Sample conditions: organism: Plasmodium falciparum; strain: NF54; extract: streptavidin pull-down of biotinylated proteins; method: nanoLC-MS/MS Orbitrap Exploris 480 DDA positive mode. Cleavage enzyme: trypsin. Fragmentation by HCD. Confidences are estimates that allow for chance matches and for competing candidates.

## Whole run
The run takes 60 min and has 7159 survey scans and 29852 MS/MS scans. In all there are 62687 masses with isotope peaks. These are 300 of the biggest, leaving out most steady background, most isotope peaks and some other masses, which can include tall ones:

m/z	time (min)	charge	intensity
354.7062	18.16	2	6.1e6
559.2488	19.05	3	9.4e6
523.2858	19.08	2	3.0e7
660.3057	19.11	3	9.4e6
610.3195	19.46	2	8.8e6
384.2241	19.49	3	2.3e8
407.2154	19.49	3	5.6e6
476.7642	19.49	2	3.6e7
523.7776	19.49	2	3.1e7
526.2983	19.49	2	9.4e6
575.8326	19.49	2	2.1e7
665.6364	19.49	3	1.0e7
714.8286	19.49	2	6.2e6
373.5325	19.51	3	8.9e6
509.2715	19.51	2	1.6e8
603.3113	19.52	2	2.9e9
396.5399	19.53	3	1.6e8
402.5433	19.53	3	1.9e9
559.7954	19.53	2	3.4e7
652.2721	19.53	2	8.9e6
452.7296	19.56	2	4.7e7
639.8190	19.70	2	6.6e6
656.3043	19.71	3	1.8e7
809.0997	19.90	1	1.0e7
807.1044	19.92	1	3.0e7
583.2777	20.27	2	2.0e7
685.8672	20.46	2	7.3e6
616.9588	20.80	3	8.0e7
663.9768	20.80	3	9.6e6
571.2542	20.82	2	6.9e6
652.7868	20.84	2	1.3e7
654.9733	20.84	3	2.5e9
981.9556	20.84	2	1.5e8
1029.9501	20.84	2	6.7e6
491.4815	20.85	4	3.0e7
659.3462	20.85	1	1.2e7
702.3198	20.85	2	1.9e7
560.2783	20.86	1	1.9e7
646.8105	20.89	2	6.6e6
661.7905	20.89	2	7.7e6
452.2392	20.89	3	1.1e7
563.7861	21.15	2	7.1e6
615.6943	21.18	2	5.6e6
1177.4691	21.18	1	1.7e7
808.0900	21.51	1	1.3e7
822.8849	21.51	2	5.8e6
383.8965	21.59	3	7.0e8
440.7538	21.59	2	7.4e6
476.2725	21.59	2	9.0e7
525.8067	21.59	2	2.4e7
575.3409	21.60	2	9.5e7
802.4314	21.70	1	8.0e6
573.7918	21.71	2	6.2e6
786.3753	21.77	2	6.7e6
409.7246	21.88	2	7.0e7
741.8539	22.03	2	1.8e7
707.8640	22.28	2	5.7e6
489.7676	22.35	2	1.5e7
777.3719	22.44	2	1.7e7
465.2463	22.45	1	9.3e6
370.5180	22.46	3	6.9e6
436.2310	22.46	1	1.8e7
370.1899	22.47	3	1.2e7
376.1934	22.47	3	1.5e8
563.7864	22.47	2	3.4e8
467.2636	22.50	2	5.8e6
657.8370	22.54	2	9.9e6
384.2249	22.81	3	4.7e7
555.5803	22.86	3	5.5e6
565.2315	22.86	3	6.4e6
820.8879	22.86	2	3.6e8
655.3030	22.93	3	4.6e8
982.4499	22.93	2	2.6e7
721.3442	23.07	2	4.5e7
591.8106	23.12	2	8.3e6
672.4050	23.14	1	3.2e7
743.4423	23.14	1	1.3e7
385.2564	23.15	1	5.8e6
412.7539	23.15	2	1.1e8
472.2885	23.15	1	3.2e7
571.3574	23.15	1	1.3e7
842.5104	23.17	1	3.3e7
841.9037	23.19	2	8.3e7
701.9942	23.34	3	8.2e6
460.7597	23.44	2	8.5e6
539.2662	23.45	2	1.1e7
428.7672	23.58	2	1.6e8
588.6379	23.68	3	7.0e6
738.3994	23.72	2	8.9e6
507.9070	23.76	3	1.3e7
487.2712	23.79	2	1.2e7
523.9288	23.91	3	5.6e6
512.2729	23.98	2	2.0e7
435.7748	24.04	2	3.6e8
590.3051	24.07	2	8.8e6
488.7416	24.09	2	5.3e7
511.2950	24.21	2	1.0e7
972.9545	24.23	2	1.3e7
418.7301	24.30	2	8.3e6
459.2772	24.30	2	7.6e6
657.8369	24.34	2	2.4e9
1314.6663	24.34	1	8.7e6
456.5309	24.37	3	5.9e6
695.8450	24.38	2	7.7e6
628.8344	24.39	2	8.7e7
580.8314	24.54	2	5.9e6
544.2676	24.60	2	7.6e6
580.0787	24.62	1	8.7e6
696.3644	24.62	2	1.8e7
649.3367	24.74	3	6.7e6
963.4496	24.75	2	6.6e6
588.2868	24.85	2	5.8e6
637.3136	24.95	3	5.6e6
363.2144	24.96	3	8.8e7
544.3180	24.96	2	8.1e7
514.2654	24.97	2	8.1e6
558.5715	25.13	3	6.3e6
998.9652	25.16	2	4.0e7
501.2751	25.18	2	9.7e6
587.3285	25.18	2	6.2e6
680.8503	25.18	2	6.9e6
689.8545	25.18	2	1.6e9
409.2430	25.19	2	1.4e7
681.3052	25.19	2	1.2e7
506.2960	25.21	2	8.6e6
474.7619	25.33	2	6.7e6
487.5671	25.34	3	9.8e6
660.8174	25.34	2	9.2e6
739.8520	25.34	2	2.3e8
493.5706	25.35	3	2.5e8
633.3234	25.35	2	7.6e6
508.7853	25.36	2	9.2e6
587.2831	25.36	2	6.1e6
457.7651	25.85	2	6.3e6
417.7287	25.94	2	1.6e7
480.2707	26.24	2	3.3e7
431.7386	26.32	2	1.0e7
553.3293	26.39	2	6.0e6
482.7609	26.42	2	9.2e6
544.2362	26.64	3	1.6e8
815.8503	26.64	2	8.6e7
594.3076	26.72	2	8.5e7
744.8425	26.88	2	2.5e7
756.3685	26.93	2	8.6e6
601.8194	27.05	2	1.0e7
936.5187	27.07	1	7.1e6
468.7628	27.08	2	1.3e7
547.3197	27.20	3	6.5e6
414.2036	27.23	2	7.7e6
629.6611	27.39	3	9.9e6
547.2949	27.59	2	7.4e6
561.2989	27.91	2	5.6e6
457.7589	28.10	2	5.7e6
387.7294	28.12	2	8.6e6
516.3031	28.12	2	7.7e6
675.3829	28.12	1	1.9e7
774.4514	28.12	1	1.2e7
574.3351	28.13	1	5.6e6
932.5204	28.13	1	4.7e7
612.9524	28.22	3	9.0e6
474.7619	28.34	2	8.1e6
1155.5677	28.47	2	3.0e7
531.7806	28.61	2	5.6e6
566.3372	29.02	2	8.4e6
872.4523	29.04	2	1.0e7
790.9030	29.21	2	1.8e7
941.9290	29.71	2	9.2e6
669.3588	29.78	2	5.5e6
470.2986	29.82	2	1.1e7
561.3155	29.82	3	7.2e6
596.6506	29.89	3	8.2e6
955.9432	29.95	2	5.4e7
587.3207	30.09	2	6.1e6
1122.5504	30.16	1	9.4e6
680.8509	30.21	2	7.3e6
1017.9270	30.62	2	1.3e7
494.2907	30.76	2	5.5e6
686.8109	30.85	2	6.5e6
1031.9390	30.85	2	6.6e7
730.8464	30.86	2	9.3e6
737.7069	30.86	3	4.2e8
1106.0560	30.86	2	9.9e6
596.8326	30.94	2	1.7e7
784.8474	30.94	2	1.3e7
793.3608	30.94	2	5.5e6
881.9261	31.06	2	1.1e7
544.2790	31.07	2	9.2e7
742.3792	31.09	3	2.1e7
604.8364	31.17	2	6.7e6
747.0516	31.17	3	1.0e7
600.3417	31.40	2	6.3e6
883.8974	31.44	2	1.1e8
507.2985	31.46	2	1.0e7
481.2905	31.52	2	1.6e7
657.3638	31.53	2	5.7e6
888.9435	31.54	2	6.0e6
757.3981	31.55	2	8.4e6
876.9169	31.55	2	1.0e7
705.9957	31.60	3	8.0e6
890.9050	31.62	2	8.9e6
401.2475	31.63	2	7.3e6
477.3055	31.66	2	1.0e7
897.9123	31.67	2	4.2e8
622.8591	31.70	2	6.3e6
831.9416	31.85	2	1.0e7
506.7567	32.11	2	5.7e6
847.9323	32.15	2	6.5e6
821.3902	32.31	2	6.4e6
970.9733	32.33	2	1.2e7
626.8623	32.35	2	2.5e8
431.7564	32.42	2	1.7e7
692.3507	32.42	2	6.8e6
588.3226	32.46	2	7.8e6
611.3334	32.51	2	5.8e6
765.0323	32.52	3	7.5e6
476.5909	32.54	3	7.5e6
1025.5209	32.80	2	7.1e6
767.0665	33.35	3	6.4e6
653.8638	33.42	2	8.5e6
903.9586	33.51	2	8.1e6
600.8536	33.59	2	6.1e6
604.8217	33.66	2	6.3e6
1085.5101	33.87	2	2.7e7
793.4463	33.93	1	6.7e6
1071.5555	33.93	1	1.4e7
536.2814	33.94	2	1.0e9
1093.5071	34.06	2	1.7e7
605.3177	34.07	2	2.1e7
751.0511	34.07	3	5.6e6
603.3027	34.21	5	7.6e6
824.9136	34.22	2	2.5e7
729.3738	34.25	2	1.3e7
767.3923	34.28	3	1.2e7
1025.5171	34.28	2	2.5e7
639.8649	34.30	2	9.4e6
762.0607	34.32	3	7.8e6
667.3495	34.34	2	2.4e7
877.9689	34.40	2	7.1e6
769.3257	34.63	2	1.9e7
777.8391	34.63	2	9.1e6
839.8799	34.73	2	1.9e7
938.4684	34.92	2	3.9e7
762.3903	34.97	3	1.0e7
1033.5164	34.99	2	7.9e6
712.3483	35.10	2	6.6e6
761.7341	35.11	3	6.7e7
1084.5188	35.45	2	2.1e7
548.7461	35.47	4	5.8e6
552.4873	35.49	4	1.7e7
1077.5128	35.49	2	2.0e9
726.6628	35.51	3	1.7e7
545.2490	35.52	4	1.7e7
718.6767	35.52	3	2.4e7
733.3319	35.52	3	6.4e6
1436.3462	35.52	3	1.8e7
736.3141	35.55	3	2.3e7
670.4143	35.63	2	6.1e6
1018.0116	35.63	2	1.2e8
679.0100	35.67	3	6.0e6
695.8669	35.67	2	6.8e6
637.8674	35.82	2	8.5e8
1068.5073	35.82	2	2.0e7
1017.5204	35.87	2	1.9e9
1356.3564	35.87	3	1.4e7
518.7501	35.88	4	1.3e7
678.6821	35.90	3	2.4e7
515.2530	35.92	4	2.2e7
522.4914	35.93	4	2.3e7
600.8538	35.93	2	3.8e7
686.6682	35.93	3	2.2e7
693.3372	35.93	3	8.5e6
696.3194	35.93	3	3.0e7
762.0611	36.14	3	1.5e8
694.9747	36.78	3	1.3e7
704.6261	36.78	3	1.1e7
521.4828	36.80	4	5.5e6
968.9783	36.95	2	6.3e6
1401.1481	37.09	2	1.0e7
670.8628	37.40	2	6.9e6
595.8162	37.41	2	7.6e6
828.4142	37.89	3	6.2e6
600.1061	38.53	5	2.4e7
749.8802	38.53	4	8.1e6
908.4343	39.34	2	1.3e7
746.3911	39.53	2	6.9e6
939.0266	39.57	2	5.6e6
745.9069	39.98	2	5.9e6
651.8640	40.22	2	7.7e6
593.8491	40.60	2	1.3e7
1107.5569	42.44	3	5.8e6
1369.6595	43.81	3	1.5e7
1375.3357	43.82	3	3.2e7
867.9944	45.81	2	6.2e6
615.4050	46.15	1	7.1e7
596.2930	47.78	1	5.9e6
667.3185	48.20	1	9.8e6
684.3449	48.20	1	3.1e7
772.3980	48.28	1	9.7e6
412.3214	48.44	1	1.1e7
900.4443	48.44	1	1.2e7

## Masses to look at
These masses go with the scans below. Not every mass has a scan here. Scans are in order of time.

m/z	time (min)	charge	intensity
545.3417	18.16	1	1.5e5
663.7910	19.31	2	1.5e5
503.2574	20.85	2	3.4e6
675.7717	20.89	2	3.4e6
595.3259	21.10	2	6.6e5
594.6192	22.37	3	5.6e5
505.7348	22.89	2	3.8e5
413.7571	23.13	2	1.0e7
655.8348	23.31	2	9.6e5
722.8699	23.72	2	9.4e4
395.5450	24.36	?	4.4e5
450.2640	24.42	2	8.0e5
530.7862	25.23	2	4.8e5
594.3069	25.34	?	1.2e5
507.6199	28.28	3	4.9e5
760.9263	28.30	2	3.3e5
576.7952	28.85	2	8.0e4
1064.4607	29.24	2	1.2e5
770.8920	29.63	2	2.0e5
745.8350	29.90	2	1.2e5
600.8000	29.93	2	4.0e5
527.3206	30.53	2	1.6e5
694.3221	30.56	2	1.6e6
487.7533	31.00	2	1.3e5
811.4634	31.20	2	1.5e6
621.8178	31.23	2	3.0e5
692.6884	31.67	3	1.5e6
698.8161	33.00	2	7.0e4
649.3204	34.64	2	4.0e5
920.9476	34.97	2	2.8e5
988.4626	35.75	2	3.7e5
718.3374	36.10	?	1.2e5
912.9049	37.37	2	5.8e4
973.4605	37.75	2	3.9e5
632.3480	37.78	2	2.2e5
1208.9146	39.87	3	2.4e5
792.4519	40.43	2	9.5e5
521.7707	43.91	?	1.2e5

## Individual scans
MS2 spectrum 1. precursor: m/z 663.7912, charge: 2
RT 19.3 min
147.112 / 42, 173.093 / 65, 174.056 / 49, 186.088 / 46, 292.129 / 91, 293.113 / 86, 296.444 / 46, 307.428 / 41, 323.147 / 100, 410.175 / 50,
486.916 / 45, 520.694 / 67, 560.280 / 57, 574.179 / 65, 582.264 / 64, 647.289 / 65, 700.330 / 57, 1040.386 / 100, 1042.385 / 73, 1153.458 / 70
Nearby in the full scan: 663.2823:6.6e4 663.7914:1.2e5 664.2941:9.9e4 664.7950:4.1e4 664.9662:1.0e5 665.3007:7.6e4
Interpretation: unidentified

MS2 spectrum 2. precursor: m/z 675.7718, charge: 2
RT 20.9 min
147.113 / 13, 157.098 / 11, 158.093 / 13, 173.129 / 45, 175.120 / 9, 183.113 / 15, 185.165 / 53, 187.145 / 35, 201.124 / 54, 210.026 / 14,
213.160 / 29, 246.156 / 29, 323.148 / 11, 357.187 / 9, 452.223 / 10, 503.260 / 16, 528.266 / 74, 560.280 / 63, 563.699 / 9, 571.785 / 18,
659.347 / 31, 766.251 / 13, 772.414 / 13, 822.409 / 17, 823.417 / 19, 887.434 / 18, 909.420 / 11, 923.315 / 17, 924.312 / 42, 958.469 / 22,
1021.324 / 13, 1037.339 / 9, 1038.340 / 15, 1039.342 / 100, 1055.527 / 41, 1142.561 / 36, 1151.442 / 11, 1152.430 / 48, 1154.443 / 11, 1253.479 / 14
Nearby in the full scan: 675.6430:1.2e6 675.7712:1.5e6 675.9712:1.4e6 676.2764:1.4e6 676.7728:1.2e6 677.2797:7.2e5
Interpretation: none found

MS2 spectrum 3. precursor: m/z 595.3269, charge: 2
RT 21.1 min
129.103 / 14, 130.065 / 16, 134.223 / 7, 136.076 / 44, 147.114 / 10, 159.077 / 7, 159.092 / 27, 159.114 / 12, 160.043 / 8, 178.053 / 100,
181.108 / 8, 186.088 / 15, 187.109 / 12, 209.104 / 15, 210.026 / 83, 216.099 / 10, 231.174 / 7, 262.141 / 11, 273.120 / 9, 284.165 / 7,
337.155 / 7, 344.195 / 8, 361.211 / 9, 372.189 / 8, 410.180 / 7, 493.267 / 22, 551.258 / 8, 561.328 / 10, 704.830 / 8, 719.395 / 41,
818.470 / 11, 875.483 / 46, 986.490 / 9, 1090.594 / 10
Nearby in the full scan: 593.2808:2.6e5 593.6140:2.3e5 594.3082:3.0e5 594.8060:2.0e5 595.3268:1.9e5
Interpretation: VSQGVSASLVDK
Estimated confidence: 99%
Labelled peaks: 147.114 [y1 +K]; 262.141 [y2 +D]; 361.211 [y3 +V]; 561.328 [y5 +SL]; 719.395 [y7 +SA]; 818.470 [y8 +V]; 875.483 [y9 +G]; 1090.594 [y11 +SQ]; 187.109 [b2 +VS]; 372.189 [b4 +QG]; 129.103 [y1-H2O]; 493.267 [y10-H2O^2]; 159.114 [a2]; 344.195 [a4]; 273.120 [int. SQG]

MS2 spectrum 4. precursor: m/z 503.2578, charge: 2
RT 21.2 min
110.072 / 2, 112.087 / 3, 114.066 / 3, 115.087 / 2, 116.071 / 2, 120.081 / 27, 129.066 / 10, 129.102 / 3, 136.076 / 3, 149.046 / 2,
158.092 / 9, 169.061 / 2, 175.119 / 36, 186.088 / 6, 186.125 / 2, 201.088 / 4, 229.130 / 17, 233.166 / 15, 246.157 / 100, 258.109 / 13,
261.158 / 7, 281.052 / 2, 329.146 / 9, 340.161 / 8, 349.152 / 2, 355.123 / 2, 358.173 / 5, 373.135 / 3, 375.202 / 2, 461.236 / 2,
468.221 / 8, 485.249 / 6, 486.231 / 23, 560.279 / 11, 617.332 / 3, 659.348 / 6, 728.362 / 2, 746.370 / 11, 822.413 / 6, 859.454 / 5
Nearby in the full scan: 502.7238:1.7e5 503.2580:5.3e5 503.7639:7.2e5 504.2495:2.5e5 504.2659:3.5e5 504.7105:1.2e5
Interpretation: KMEENLNK
Estimated confidence: 85%
Labelled peaks: 261.158 [y2 +NK]; 617.332 [y5 +ENL]; 746.370 [y6 +E]; 129.102 [y1-H2O]; 728.362 [y6-H2O]

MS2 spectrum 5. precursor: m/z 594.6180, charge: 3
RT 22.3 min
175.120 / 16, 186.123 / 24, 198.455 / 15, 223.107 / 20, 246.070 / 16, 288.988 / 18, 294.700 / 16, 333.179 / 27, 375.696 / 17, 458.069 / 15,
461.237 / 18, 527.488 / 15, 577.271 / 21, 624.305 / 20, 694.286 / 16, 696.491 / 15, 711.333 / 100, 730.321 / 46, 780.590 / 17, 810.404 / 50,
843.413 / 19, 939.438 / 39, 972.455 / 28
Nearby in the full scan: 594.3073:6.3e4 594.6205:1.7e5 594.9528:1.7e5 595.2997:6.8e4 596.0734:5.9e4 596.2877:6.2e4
Interpretation: GGSDGKPMIEVSYQGEK
Estimated confidence: 90%
Labelled peaks: 333.179 [y3 +GEK]; 461.237 [y4 +Q]; 624.305 [y5 +Y]; 711.333 [y6 +S]; 810.404 [y7 +V]; 939.438 [y8 +E]; 730.321 [b8]; 843.413 [b9 +I]; 972.455 [b10 +E]; 186.123 [int. GK]

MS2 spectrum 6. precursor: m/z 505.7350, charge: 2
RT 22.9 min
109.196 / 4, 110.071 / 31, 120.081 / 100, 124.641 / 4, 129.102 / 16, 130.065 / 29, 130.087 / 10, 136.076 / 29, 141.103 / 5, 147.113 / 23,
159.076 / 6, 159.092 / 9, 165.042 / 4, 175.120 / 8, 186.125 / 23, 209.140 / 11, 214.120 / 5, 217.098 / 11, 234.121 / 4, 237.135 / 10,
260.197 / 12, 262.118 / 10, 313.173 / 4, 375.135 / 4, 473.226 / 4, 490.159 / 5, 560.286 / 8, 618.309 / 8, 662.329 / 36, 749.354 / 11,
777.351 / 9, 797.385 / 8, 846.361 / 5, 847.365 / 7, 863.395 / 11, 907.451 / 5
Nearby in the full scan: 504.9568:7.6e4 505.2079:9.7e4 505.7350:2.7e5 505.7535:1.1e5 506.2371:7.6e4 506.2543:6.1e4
Interpretation: FNMNDEIK
Estimated confidence: 99%
Labelled peaks: 147.113 [y1 +K]; 260.197 [y2 +I]; 618.309 [y5 +NDE]; 749.354 [y6 +M]; 863.395 [y7 +N]; 262.118 [b2 +FN]; 129.102 [y1-H2O]; 130.087 [y1-NH3]; 234.121 [a2]; 490.159 [int. MNDE]; 120.081 [imm F]

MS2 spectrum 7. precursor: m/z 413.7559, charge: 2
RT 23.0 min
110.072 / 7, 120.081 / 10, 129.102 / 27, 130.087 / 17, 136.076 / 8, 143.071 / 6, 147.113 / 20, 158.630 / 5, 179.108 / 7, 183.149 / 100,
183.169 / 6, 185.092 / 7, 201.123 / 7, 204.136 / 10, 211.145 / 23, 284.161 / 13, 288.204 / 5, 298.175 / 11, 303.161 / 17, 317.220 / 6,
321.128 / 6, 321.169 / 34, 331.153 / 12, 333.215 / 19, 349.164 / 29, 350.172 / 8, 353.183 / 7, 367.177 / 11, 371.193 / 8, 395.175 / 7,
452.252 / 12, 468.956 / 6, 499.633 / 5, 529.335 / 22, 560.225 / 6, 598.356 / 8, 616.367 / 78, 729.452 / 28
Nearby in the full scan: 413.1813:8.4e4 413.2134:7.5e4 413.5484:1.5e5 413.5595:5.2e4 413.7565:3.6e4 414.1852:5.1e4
Interpretation: PISPVSVK
Estimated confidence: 99%
Labelled peaks: 147.113 [y1 +K]; 333.215 [y3 +SV]; 529.335 [y5 +PV]; 616.367 [y6 +S]; 729.452 [y7 +I]; 211.145 [b2 +PI]; 298.175 [b3 +S]; 129.102 [y1-H2O]; 130.087 [y1-NH3]; 598.356 [y6-H2O]; 183.149 [a2]; 185.092 [int. SP]; 201.123 [int. IS]; 284.161 [int. SPV]; 371.193 [int. SPVS]

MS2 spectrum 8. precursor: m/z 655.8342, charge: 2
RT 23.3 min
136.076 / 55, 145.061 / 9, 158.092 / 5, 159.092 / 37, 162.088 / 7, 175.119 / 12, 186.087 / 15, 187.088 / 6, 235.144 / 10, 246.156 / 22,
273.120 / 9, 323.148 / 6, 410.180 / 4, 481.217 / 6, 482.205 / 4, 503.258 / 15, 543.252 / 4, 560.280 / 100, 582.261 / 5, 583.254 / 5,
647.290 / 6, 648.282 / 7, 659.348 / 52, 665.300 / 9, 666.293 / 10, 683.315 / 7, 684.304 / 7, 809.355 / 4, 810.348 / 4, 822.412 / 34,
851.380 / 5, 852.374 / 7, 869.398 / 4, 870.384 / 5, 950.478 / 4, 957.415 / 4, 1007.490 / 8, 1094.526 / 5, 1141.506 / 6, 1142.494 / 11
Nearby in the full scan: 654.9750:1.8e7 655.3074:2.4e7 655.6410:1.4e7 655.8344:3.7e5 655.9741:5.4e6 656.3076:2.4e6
Interpretation: DASHQIRQEAR
Estimated confidence: 65%
Labelled peaks: 175.119 [y1 +R]; 246.156 [y2 +A]; 503.258 [y4 +QE]; 659.348 [y5 +R]; 158.092 [y1-NH3]
Probable second peptide in the scan: NAHSATTWSGQYVGGAEAR, charge 3, m/z 654.98; its peaks: 186.087 [b2]; 323.148 [b3]; 410.180 [b4]; 481.217 [b5]; 560.280 [y6]; 582.261 [b6]; 683.315 [b7]; 822.412 [y8]; 1007.490 [y10]; 1094.526 [y11]; 1141.506 [b11]

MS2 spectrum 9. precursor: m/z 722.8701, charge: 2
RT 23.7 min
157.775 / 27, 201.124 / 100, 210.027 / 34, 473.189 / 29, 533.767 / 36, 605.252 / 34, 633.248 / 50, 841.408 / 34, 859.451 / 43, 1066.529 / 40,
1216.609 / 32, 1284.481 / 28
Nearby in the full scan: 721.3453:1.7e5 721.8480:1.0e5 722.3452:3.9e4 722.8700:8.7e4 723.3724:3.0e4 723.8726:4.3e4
Interpretation: DIDELAERENLK
Estimated confidence: 90%
Labelled peaks: 859.451 [y7]; 1216.609 [y10 +DEL]; 473.189 [b4]; 201.124 [a2]

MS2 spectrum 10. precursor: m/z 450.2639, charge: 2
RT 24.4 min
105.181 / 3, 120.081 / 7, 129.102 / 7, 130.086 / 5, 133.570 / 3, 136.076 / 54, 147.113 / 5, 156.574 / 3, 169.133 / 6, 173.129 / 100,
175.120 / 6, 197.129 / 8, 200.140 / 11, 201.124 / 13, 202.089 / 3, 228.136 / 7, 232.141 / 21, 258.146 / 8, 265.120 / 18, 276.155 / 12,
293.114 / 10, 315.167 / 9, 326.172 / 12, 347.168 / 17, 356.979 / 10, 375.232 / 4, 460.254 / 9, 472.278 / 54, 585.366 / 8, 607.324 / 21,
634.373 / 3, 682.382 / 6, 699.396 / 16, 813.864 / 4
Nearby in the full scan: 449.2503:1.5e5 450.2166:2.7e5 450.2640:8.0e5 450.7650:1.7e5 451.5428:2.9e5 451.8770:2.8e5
Interpretation: SLNIPVEK
Estimated confidence: 99%
Labelled peaks: 147.113 [y1 +K]; 276.155 [y2 +E]; 472.278 [y4 +PV]; 585.366 [y5 +I]; 699.396 [y6 +N]; 201.124 [b2 +SL]; 315.167 [b3 +N]; 129.102 [y1-H2O]; 130.086 [y1-NH3]; 258.146 [y2-H2O]; 682.382 [y6-NH3]; 173.129 [a2]; 169.133 [int. PV-CO]; 197.129 [int. PV]; 200.140 [int. LN-CO]; 228.136 [int. LN]; 326.172 [int. PVE]

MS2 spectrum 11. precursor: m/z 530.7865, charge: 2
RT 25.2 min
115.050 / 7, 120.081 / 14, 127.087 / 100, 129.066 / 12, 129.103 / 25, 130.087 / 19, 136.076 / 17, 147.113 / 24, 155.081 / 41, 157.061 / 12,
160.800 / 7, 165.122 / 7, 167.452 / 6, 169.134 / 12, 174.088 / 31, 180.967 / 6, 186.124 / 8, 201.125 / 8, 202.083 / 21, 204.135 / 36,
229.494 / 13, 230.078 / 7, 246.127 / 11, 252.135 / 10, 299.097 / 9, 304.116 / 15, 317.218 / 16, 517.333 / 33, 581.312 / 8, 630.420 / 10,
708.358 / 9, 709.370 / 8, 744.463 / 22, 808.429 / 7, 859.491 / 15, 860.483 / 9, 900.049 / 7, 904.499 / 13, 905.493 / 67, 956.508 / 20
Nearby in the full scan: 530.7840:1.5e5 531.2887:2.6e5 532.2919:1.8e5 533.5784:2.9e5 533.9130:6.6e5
Interpretation: NSDNISLLGK
Estimated confidence: 99%
Labelled peaks: 147.113 [y1 +K]; 204.135 [y2 +G]; 317.218 [y3 +L]; 517.333 [y5 +SL]; 630.420 [y6 +I]; 744.463 [y7 +N]; 859.491 [y8 +D]; 202.083 [b2 +NS]; 129.103 [y1-H2O]; 130.087 [y1-NH3]; 186.124 [y2-H2O]; 299.097 [b3-H2O]; 174.088 [a2]

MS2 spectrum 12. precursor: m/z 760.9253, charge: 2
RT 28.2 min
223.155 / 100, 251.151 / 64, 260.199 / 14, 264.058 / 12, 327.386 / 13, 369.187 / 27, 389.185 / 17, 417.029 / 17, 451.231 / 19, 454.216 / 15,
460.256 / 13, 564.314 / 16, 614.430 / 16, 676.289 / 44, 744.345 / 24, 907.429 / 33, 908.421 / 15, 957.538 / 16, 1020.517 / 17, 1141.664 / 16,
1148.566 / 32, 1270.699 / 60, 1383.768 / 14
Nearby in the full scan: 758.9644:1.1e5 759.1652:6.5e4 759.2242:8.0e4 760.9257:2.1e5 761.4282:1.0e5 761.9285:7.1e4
Interpretation: HIEAINNDIQIIK
Estimated confidence: 99%
Labelled peaks: 260.199 [y2 +IK]; 614.430 [y5 +IQI]; 957.538 [y8 +NND]; 1141.664 [y10 +AI]; 1270.699 [y11 +E]; 1383.768 [y12 +I]; 251.151 [b2 +HI]; 451.231 [b4 +EA]; 564.314 [b5 +I]; 907.429 [b8 +NND]; 454.216 [b8^2]; 1020.517 [b9 +I]; 1148.566 [b10 +Q]; 223.155 [a2]

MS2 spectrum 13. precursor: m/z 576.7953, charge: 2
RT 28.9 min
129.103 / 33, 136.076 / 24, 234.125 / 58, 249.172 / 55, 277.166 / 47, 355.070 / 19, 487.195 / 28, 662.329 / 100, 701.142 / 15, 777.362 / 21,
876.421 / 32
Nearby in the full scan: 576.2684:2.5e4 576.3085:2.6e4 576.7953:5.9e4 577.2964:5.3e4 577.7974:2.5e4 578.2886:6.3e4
Interpretation: IYVDEEKEK
Estimated confidence: 90%
Labelled peaks: 662.329 [y5]; 777.362 [y6 +D]; 876.421 [y7 +V]; 129.103 [y1-H2O]; 136.076 [imm Y]

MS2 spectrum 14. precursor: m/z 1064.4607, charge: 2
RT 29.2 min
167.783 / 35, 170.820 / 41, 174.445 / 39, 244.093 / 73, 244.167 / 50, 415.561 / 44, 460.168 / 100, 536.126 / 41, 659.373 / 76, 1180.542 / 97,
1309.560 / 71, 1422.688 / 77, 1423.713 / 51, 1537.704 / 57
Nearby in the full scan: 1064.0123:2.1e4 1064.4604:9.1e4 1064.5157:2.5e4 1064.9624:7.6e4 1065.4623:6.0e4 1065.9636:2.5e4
Interpretation: DTNEMDLENYEDTLNSPK
Estimated confidence: 90%
Labelled peaks: 244.167 [y2 +PK]; 659.373 [y6]; 1180.542 [y10]; 1422.688 [y12 +LE]; 1537.704 [y13 +D]; 460.168 [b4]; 244.093 [int. NE]

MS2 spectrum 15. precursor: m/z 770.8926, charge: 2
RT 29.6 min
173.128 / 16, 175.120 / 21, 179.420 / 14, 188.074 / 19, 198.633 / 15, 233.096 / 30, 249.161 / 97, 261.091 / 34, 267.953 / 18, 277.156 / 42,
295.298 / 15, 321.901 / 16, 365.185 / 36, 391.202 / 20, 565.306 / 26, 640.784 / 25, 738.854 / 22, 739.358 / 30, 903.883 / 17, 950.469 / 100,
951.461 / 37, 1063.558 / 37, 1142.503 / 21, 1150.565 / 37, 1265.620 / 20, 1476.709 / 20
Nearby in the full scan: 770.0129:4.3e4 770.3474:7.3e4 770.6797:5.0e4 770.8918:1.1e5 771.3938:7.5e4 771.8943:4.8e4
Interpretation: YLNSIGDNVSISMK
Estimated confidence: 90%
Labelled peaks: 365.185 [y3 +SMK]; 565.306 [y5 +SI]; 950.469 [y9]; 1063.558 [y10 +I]; 1150.565 [y11 +S]; 277.156 [b2 +YL]; 391.202 [b3 +N]; 249.161 [a2]

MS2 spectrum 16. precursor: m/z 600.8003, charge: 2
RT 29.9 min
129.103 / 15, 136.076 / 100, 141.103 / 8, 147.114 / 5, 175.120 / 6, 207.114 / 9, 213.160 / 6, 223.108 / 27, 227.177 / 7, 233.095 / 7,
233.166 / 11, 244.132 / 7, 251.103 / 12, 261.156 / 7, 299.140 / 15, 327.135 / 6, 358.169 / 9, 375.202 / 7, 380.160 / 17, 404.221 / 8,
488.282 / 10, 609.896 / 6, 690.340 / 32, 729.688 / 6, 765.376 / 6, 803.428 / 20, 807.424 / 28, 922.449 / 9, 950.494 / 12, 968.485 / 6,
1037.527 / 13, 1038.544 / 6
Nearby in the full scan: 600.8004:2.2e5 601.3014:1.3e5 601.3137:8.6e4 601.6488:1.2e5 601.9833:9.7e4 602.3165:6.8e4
Interpretation: YSFLSDLNNK
Estimated confidence: 99%
Labelled peaks: 147.114 [y1 +K]; 261.156 [y2 +N]; 375.202 [y3 +N]; 488.282 [y4 +L]; 690.340 [y6 +SD]; 803.428 [y7 +L]; 950.494 [y8 +F]; 1037.527 [y9 +S]; 251.103 [b2 +YS]; 129.103 [y1-H2O]; 244.132 [y2-NH3]; 358.169 [y3-NH3]; 233.095 [b2-H2O]; 380.160 [b3-H2O]; 223.108 [a2]; 136.076 [imm Y]

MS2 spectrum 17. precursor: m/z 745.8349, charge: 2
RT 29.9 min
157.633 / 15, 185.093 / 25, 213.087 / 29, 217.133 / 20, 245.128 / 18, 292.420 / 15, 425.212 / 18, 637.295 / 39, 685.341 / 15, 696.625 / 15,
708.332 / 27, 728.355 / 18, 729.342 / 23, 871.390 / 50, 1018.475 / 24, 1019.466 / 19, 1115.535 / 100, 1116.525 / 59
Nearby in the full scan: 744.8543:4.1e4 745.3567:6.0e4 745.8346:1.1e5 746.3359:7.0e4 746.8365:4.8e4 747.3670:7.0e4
Interpretation: DPYPFYAPDSYR
Estimated confidence: 99%
Labelled peaks: 425.212 [y3 +SYR]; 637.295 [y5 +PD]; 708.332 [y6 +A]; 871.390 [y7 +Y]; 1018.475 [y8 +F]; 1115.535 [y9 +P]; 213.087 [b2 +DP]; 185.093 [a2]; 217.133 [int. PF-CO]; 245.128 [int. PF]

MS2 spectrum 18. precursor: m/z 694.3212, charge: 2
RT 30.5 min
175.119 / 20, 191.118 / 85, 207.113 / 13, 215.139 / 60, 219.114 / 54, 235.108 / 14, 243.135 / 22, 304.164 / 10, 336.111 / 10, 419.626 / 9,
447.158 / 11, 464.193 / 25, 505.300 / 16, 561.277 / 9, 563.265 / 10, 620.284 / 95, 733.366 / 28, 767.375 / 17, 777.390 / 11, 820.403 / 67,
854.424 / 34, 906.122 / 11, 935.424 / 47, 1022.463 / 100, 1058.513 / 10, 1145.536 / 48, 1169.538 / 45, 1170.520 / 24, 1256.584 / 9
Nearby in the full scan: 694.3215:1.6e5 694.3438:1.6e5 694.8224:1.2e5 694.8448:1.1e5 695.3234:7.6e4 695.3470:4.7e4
Interpretation: AFFSDSLGVC[+57.0215]ER
Estimated confidence: 99%
Labelled peaks: 175.119 [y1 +R]; 304.164 [y2 +E]; 464.193 [y3 +C[+57.0215]]; 563.265 [y4 +V]; 620.284 [y5 +G]; 733.366 [y6 +L]; 820.403 [y7 +S]; 935.424 [y8 +D]; 1022.463 [y9 +S]; 1169.538 [y10 +F]; 219.114 [b2 +AF]; 191.118 [a2]; 207.113 [int. FS-CO]; 235.108 [int. FS]

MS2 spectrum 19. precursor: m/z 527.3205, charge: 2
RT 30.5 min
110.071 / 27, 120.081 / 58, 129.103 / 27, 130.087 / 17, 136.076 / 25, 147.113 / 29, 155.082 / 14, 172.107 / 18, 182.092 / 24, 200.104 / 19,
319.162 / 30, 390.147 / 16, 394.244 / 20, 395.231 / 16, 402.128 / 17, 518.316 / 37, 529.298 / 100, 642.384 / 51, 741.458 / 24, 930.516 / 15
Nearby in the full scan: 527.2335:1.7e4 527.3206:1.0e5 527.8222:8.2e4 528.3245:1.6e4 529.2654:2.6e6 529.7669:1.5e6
Interpretation: QAIVLPIGDK
Estimated confidence: 99%
Labelled peaks: 147.113 [y1 +K]; 319.162 [y3 +GD]; 529.298 [y5 +PI]; 642.384 [y6 +L]; 741.458 [y7 +V]; 200.104 [b2 +QA]; 129.103 [y1-H2O]; 130.087 [y1-NH3]; 182.092 [b2-H2O]; 394.244 [b4-H2O]; 395.231 [b4-NH3]; 172.107 [a2]; 518.316 [p-H2O^2]

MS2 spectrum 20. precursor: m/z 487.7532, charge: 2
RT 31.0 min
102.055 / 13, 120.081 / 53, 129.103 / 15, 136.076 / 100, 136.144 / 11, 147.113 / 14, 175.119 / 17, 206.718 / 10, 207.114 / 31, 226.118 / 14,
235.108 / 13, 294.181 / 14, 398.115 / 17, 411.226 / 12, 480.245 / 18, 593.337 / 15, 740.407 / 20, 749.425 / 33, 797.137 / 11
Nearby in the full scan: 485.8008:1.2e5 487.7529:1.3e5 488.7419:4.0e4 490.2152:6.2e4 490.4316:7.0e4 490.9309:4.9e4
Interpretation: YAFIGEFK
Estimated confidence: 99%
Labelled peaks: 147.113 [y1 +K]; 294.181 [y2 +F]; 480.245 [y4 +GE]; 593.337 [y5 +I]; 740.407 [y6 +F]; 235.108 [b2 +YA]; 129.103 [y1-H2O]; 207.114 [a2]; 102.055 [imm E]; 120.081 [imm F]; 136.076 [imm Y]

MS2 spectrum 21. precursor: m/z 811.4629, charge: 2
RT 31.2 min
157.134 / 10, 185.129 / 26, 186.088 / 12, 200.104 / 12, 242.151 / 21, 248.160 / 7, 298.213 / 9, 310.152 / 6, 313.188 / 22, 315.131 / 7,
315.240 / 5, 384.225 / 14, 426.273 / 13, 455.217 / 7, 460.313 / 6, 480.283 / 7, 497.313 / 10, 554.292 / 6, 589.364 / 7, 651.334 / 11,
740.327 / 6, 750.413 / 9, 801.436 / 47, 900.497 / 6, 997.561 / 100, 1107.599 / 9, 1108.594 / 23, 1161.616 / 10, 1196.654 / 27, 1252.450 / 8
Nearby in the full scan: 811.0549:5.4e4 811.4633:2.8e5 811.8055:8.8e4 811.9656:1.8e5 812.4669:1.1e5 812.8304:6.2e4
Interpretation: LALQAQPVPDELVTK
Estimated confidence: 99%
Labelled peaks: 248.160 [y2 +TK]; 460.313 [y4 +LV]; 589.364 [y5 +E]; 801.436 [y7 +PD]; 900.497 [y8 +V]; 997.561 [y9 +P]; 1196.654 [y11 +AQ]; 185.129 [b2 +LA]; 298.213 [b3 +L]; 426.273 [b4 +Q]; 497.313 [b5 +A]; 1107.599 [y10-H2O]; 1108.594 [y10-NH3]; 480.283 [b5-NH3]; 157.134 [a2]; 200.104 [int. QA]; 242.151 [int. LQ]; 313.188 [int. ALQ]; 384.225 [int. ALQA]; 455.217 [int. PDEL]; 651.334 [int. PVPDEL]

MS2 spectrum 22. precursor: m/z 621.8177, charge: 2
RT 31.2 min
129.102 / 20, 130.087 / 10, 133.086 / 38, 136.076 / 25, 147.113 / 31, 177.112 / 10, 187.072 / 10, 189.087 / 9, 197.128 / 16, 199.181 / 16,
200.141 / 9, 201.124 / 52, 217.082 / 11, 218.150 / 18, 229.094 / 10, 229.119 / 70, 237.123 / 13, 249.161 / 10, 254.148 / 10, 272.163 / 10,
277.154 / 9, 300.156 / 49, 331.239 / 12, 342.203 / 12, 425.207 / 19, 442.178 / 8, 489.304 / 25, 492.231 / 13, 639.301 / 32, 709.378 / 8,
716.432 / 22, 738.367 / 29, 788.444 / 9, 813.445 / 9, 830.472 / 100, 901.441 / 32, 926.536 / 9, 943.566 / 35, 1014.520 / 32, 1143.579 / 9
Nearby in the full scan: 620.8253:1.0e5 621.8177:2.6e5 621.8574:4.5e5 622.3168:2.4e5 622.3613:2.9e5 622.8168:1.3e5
Interpretation: VELYVFSEEK
Estimated confidence: 99%
Labelled peaks: 147.113 [y1 +K]; 492.231 [y4 +SEE]; 639.301 [y5 +F]; 738.367 [y6 +V]; 901.441 [y7 +Y]; 1014.520 [y8 +L]; 1143.579 [y9 +E]; 229.119 [b2 +VE]; 342.203 [b3 +L]; 129.102 [y1-H2O]; 130.087 [y1-NH3]; 201.124 [a2]; 136.076 [imm Y]

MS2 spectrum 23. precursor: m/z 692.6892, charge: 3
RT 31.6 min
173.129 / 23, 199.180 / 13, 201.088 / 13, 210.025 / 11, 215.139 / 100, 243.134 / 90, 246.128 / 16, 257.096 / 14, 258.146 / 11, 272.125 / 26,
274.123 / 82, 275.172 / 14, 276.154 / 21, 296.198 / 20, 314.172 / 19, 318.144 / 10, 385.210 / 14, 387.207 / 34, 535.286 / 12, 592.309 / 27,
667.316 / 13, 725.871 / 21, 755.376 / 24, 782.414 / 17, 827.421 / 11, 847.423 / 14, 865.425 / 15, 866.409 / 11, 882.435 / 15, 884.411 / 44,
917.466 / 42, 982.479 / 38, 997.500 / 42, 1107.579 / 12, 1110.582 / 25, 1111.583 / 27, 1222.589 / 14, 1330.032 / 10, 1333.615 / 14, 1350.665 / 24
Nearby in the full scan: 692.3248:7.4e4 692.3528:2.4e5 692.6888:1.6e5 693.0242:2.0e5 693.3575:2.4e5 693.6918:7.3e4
Interpretation: IEAAELVQDNKFEEALEK
Estimated confidence: 90%
Labelled peaks: 276.154 [y2 +EK]; 865.425 [y7]; 1107.579 [y9 +NK]; 1222.589 [y10 +D]; 1350.665 [y11 +Q]; 917.466 [y16^2]; 243.134 [b2 +IE]; 314.172 [b3 +A]; 385.210 [b4 +A]; 258.146 [y2-H2O]; 847.423 [y7-H2O]; 1333.615 [y11-NH3]; 667.316 [y11-NH3^2]; 215.139 [a2]; 201.088 [int. EA]; 272.125 [int. EAA]
Probable second peptide in the scan: LC[+57.0215]LIEYGPYAGK, charge 2, m/z 692.35; its peaks: 274.123 [b2]; 275.172 [y3]; 387.207 [b3]; 535.286 [y5]; 592.309 [y6]; 755.376 [y7]; 884.411 [y8]; 997.500 [y9]; 1110.582 [y10]

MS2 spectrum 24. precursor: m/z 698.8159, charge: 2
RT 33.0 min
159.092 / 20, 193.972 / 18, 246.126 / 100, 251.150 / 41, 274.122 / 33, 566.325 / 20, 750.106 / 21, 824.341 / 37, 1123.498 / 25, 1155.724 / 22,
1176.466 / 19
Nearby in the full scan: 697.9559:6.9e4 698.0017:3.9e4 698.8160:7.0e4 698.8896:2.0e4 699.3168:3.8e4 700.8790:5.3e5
Interpretation: C[+57.0215]IWIDGFGGEDK
Estimated confidence: 60%
Labelled peaks: 824.341 [y8]; 1123.498 [y10 +WI]; 274.122 [b2 +C[+57.0215]I]; 246.126 [a2]; 159.092 [imm W]

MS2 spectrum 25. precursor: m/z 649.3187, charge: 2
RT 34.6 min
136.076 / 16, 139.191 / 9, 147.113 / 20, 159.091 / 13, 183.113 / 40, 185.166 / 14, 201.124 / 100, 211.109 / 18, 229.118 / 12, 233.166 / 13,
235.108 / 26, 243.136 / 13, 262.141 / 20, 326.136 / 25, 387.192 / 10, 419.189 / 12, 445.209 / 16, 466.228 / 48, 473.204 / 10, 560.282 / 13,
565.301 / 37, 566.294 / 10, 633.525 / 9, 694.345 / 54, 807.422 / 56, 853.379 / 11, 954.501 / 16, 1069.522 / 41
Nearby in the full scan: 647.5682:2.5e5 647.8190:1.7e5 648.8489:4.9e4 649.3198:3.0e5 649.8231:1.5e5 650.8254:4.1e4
Interpretation: EVDFIEVGFDK
Estimated confidence: 99%
Labelled peaks: 147.113 [y1 +K]; 262.141 [y2 +D]; 466.228 [y4 +GF]; 565.301 [y5 +V]; 694.345 [y6 +E]; 807.422 [y7 +I]; 954.501 [y8 +F]; 1069.522 [y9 +D]; 229.118 [b2 +EV]; 211.109 [b2-H2O]; 326.136 [b3-H2O]; 473.204 [b4-H2O]; 201.124 [a2]; 243.136 [int. IE]

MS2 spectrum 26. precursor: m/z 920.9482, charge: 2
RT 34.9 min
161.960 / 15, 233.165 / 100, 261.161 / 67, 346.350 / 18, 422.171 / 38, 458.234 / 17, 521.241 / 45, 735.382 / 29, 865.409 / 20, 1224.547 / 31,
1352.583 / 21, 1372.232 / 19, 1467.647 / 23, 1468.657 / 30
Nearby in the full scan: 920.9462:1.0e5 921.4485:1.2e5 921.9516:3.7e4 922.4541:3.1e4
Interpretation: FILDQTQMETIVC[+57.0215]DK
Estimated confidence: 90%
Labelled peaks: 422.171 [y3 +C[+57.0215]DK]; 521.241 [y4 +V]; 1467.647 [y12]; 261.161 [b2 +FI]; 233.165 [a2]; 1468.657 [y12 13C]

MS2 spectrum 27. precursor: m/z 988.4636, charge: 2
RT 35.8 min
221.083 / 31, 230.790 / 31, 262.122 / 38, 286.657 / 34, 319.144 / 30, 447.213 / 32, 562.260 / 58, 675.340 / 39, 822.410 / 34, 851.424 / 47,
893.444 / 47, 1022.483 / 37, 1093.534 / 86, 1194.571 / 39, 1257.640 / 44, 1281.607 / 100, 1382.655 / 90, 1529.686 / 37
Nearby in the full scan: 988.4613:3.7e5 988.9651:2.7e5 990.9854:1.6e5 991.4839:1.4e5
Interpretation: FGGANFTSTAEAFISENGR
Estimated confidence: 99%
Labelled peaks: 562.260 [y5]; 675.340 [y6 +I]; 822.410 [y7 +F]; 893.444 [y8 +A]; 1022.483 [y9 +E]; 1093.534 [y10 +A]; 1194.571 [y11 +T]; 1281.607 [y12 +S]; 1382.655 [y13 +T]; 262.122 [b3 +FGG]

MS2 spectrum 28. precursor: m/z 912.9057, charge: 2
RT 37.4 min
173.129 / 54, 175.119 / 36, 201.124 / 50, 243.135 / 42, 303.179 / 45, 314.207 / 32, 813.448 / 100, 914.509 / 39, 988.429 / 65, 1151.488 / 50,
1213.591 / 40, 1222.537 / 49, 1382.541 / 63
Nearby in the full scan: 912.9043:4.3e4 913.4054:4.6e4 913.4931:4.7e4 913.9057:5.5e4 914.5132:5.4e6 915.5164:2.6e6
Interpretation: SLIEC[+57.0215]AYDMYFEQR
Estimated confidence: 99%
Labelled peaks: 175.119 [y1 +R]; 303.179 [y2 +Q]; 988.429 [y7]; 1151.488 [y8 +Y]; 1222.537 [y9 +A]; 1382.541 [y10 +C[+57.0215]]; 201.124 [b2 +SL]; 314.207 [b3 +I]; 173.129 [a2]; 243.135 [int. IE]

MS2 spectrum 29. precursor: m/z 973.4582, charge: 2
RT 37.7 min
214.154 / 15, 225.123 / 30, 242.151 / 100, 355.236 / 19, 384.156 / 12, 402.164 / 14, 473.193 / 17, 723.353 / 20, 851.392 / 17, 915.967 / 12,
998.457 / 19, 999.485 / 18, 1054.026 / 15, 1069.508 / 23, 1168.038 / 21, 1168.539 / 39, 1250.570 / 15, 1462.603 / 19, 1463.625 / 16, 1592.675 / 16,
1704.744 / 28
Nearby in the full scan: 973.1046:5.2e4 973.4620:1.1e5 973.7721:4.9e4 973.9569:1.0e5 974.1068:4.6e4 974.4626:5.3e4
Interpretation: LQLEDDYAFQEFNWK
Estimated confidence: 99%
Labelled peaks: 723.353 [y5]; 851.392 [y6 +Q]; 998.457 [y7 +F]; 1069.508 [y8 +A]; 1462.603 [y11 +DDY]; 1704.744 [y13 +LE]; 242.151 [b2 +LQ]; 355.236 [b3 +L]; 225.123 [b2-NH3]; 214.154 [a2]

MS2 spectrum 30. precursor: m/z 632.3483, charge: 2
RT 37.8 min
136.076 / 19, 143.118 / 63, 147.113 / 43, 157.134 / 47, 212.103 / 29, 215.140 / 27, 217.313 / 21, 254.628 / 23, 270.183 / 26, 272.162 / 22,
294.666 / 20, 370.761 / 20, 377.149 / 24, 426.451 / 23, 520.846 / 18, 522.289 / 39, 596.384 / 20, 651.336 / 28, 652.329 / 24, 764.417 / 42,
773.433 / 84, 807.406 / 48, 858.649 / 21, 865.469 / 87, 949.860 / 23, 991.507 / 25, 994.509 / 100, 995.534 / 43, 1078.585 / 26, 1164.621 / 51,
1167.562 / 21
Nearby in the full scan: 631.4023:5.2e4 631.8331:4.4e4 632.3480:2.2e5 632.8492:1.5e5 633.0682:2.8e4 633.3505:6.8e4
Interpretation: VGIETLEEFVK
Estimated confidence: 99%
Labelled peaks: 147.113 [y1 +K]; 522.289 [y4 +EFV]; 651.336 [y5 +E]; 764.417 [y6 +L]; 865.469 [y7 +T]; 994.509 [y8 +E]; 1164.621 [y10 +GI]; 270.183 [b3 +VGI]

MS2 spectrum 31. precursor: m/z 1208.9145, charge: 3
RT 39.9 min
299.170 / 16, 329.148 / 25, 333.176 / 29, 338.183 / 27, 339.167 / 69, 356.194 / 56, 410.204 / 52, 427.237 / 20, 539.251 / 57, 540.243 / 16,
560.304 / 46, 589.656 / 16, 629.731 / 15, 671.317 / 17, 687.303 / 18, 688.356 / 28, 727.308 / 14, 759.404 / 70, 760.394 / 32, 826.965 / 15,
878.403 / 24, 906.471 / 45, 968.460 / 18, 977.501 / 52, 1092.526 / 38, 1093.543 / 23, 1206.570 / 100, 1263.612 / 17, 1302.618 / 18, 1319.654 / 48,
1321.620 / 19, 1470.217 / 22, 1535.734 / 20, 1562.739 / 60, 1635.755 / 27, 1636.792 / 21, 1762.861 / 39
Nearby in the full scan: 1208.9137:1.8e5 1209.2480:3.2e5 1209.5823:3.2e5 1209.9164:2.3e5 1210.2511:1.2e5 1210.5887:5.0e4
Interpretation: QVQAEMGQIDSDKDGFISLNELNDAFAQNLDAK
Estimated confidence: 90%
Labelled peaks: 333.176 [y3 +DAK]; 560.304 [y5 +NL]; 688.356 [y6 +Q]; 759.404 [y7 +A]; 906.471 [y8 +F]; 977.501 [y9 +A]; 1092.526 [y10 +D]; 1206.570 [y11 +N]; 1319.654 [y12 +L]; 1562.739 [y14 +NE]; 1762.861 [y16 +SL]; 356.194 [b3 +QVQ]; 427.237 [b4 +A]; 687.303 [b6 +EM]; 1302.618 [y12-NH3]; 338.183 [b3-H2O]; 339.167 [b3-NH3]; 410.204 [b4-NH3]; 539.251 [b5-NH3]; 727.308 [b7-NH3]; 968.460 [b9-NH3]; 299.170 [int. VQA]

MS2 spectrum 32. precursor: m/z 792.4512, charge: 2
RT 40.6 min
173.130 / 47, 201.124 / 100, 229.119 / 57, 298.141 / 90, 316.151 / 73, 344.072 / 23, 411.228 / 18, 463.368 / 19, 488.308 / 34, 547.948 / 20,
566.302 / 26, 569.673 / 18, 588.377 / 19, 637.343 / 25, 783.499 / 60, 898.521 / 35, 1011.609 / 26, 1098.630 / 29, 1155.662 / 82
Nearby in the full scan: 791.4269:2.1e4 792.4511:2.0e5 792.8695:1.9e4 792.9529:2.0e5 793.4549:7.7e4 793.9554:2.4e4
Interpretation: DLSIGSIDPVVVELK
Estimated confidence: 99%
Labelled peaks: 488.308 [y4]; 783.499 [y7 +PVV]; 898.521 [y8 +D]; 1011.609 [y9 +I]; 1155.662 [y11 +GS]; 229.119 [b2 +DL]; 316.151 [b3 +S]; 298.141 [b3-H2O]; 411.228 [b4-H2O]; 201.124 [a2]

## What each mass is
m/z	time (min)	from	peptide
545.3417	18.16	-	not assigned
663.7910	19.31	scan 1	not assigned
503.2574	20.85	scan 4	KMEENLNK
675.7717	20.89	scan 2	not assigned
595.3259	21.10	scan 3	VSQGVSASLVDK
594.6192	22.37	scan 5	GGSDGKPMIEVSYQGEK
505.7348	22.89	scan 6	FNMNDEIK
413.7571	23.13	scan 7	PISPVSVK
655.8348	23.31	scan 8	DASHQIRQEAR (uncertain)
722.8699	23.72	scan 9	DIDELAERENLK
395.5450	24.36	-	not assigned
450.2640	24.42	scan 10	SLNIPVEK
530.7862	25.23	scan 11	NSDNISLLGK
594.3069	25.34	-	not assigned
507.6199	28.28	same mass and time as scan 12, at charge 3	HIEAINNDIQIIK
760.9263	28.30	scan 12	HIEAINNDIQIIK
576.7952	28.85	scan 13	IYVDEEKEK
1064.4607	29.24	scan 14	DTNEMDLENYEDTLNSPK
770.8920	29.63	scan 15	YLNSIGDNVSISMK
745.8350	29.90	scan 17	DPYPFYAPDSYR
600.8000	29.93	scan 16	YSFLSDLNNK
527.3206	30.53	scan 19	QAIVLPIGDK
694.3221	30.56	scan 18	AFFSDSLGVC[+57.0215]ER
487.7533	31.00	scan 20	YAFIGEFK
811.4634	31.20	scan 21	LALQAQPVPDELVTK
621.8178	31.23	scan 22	VELYVFSEEK
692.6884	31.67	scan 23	IEAAELVQDNKFEEALEK
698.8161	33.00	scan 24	C[+57.0215]IWIDGFGGEDK (uncertain)
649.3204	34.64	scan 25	EVDFIEVGFDK
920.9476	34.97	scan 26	FILDQTQMETIVC[+57.0215]DK
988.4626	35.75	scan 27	FGGANFTSTAEAFISENGR
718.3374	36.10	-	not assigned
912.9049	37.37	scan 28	SLIEC[+57.0215]AYDMYFEQR
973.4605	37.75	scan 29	LQLEDDYAFQEFNWK
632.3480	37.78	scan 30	VGIETLEEFVK
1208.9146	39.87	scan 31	QVQAEMGQIDSDKDGFISLNELNDAFAQNLDAK
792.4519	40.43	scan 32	DLSIGSIDPVVVELK
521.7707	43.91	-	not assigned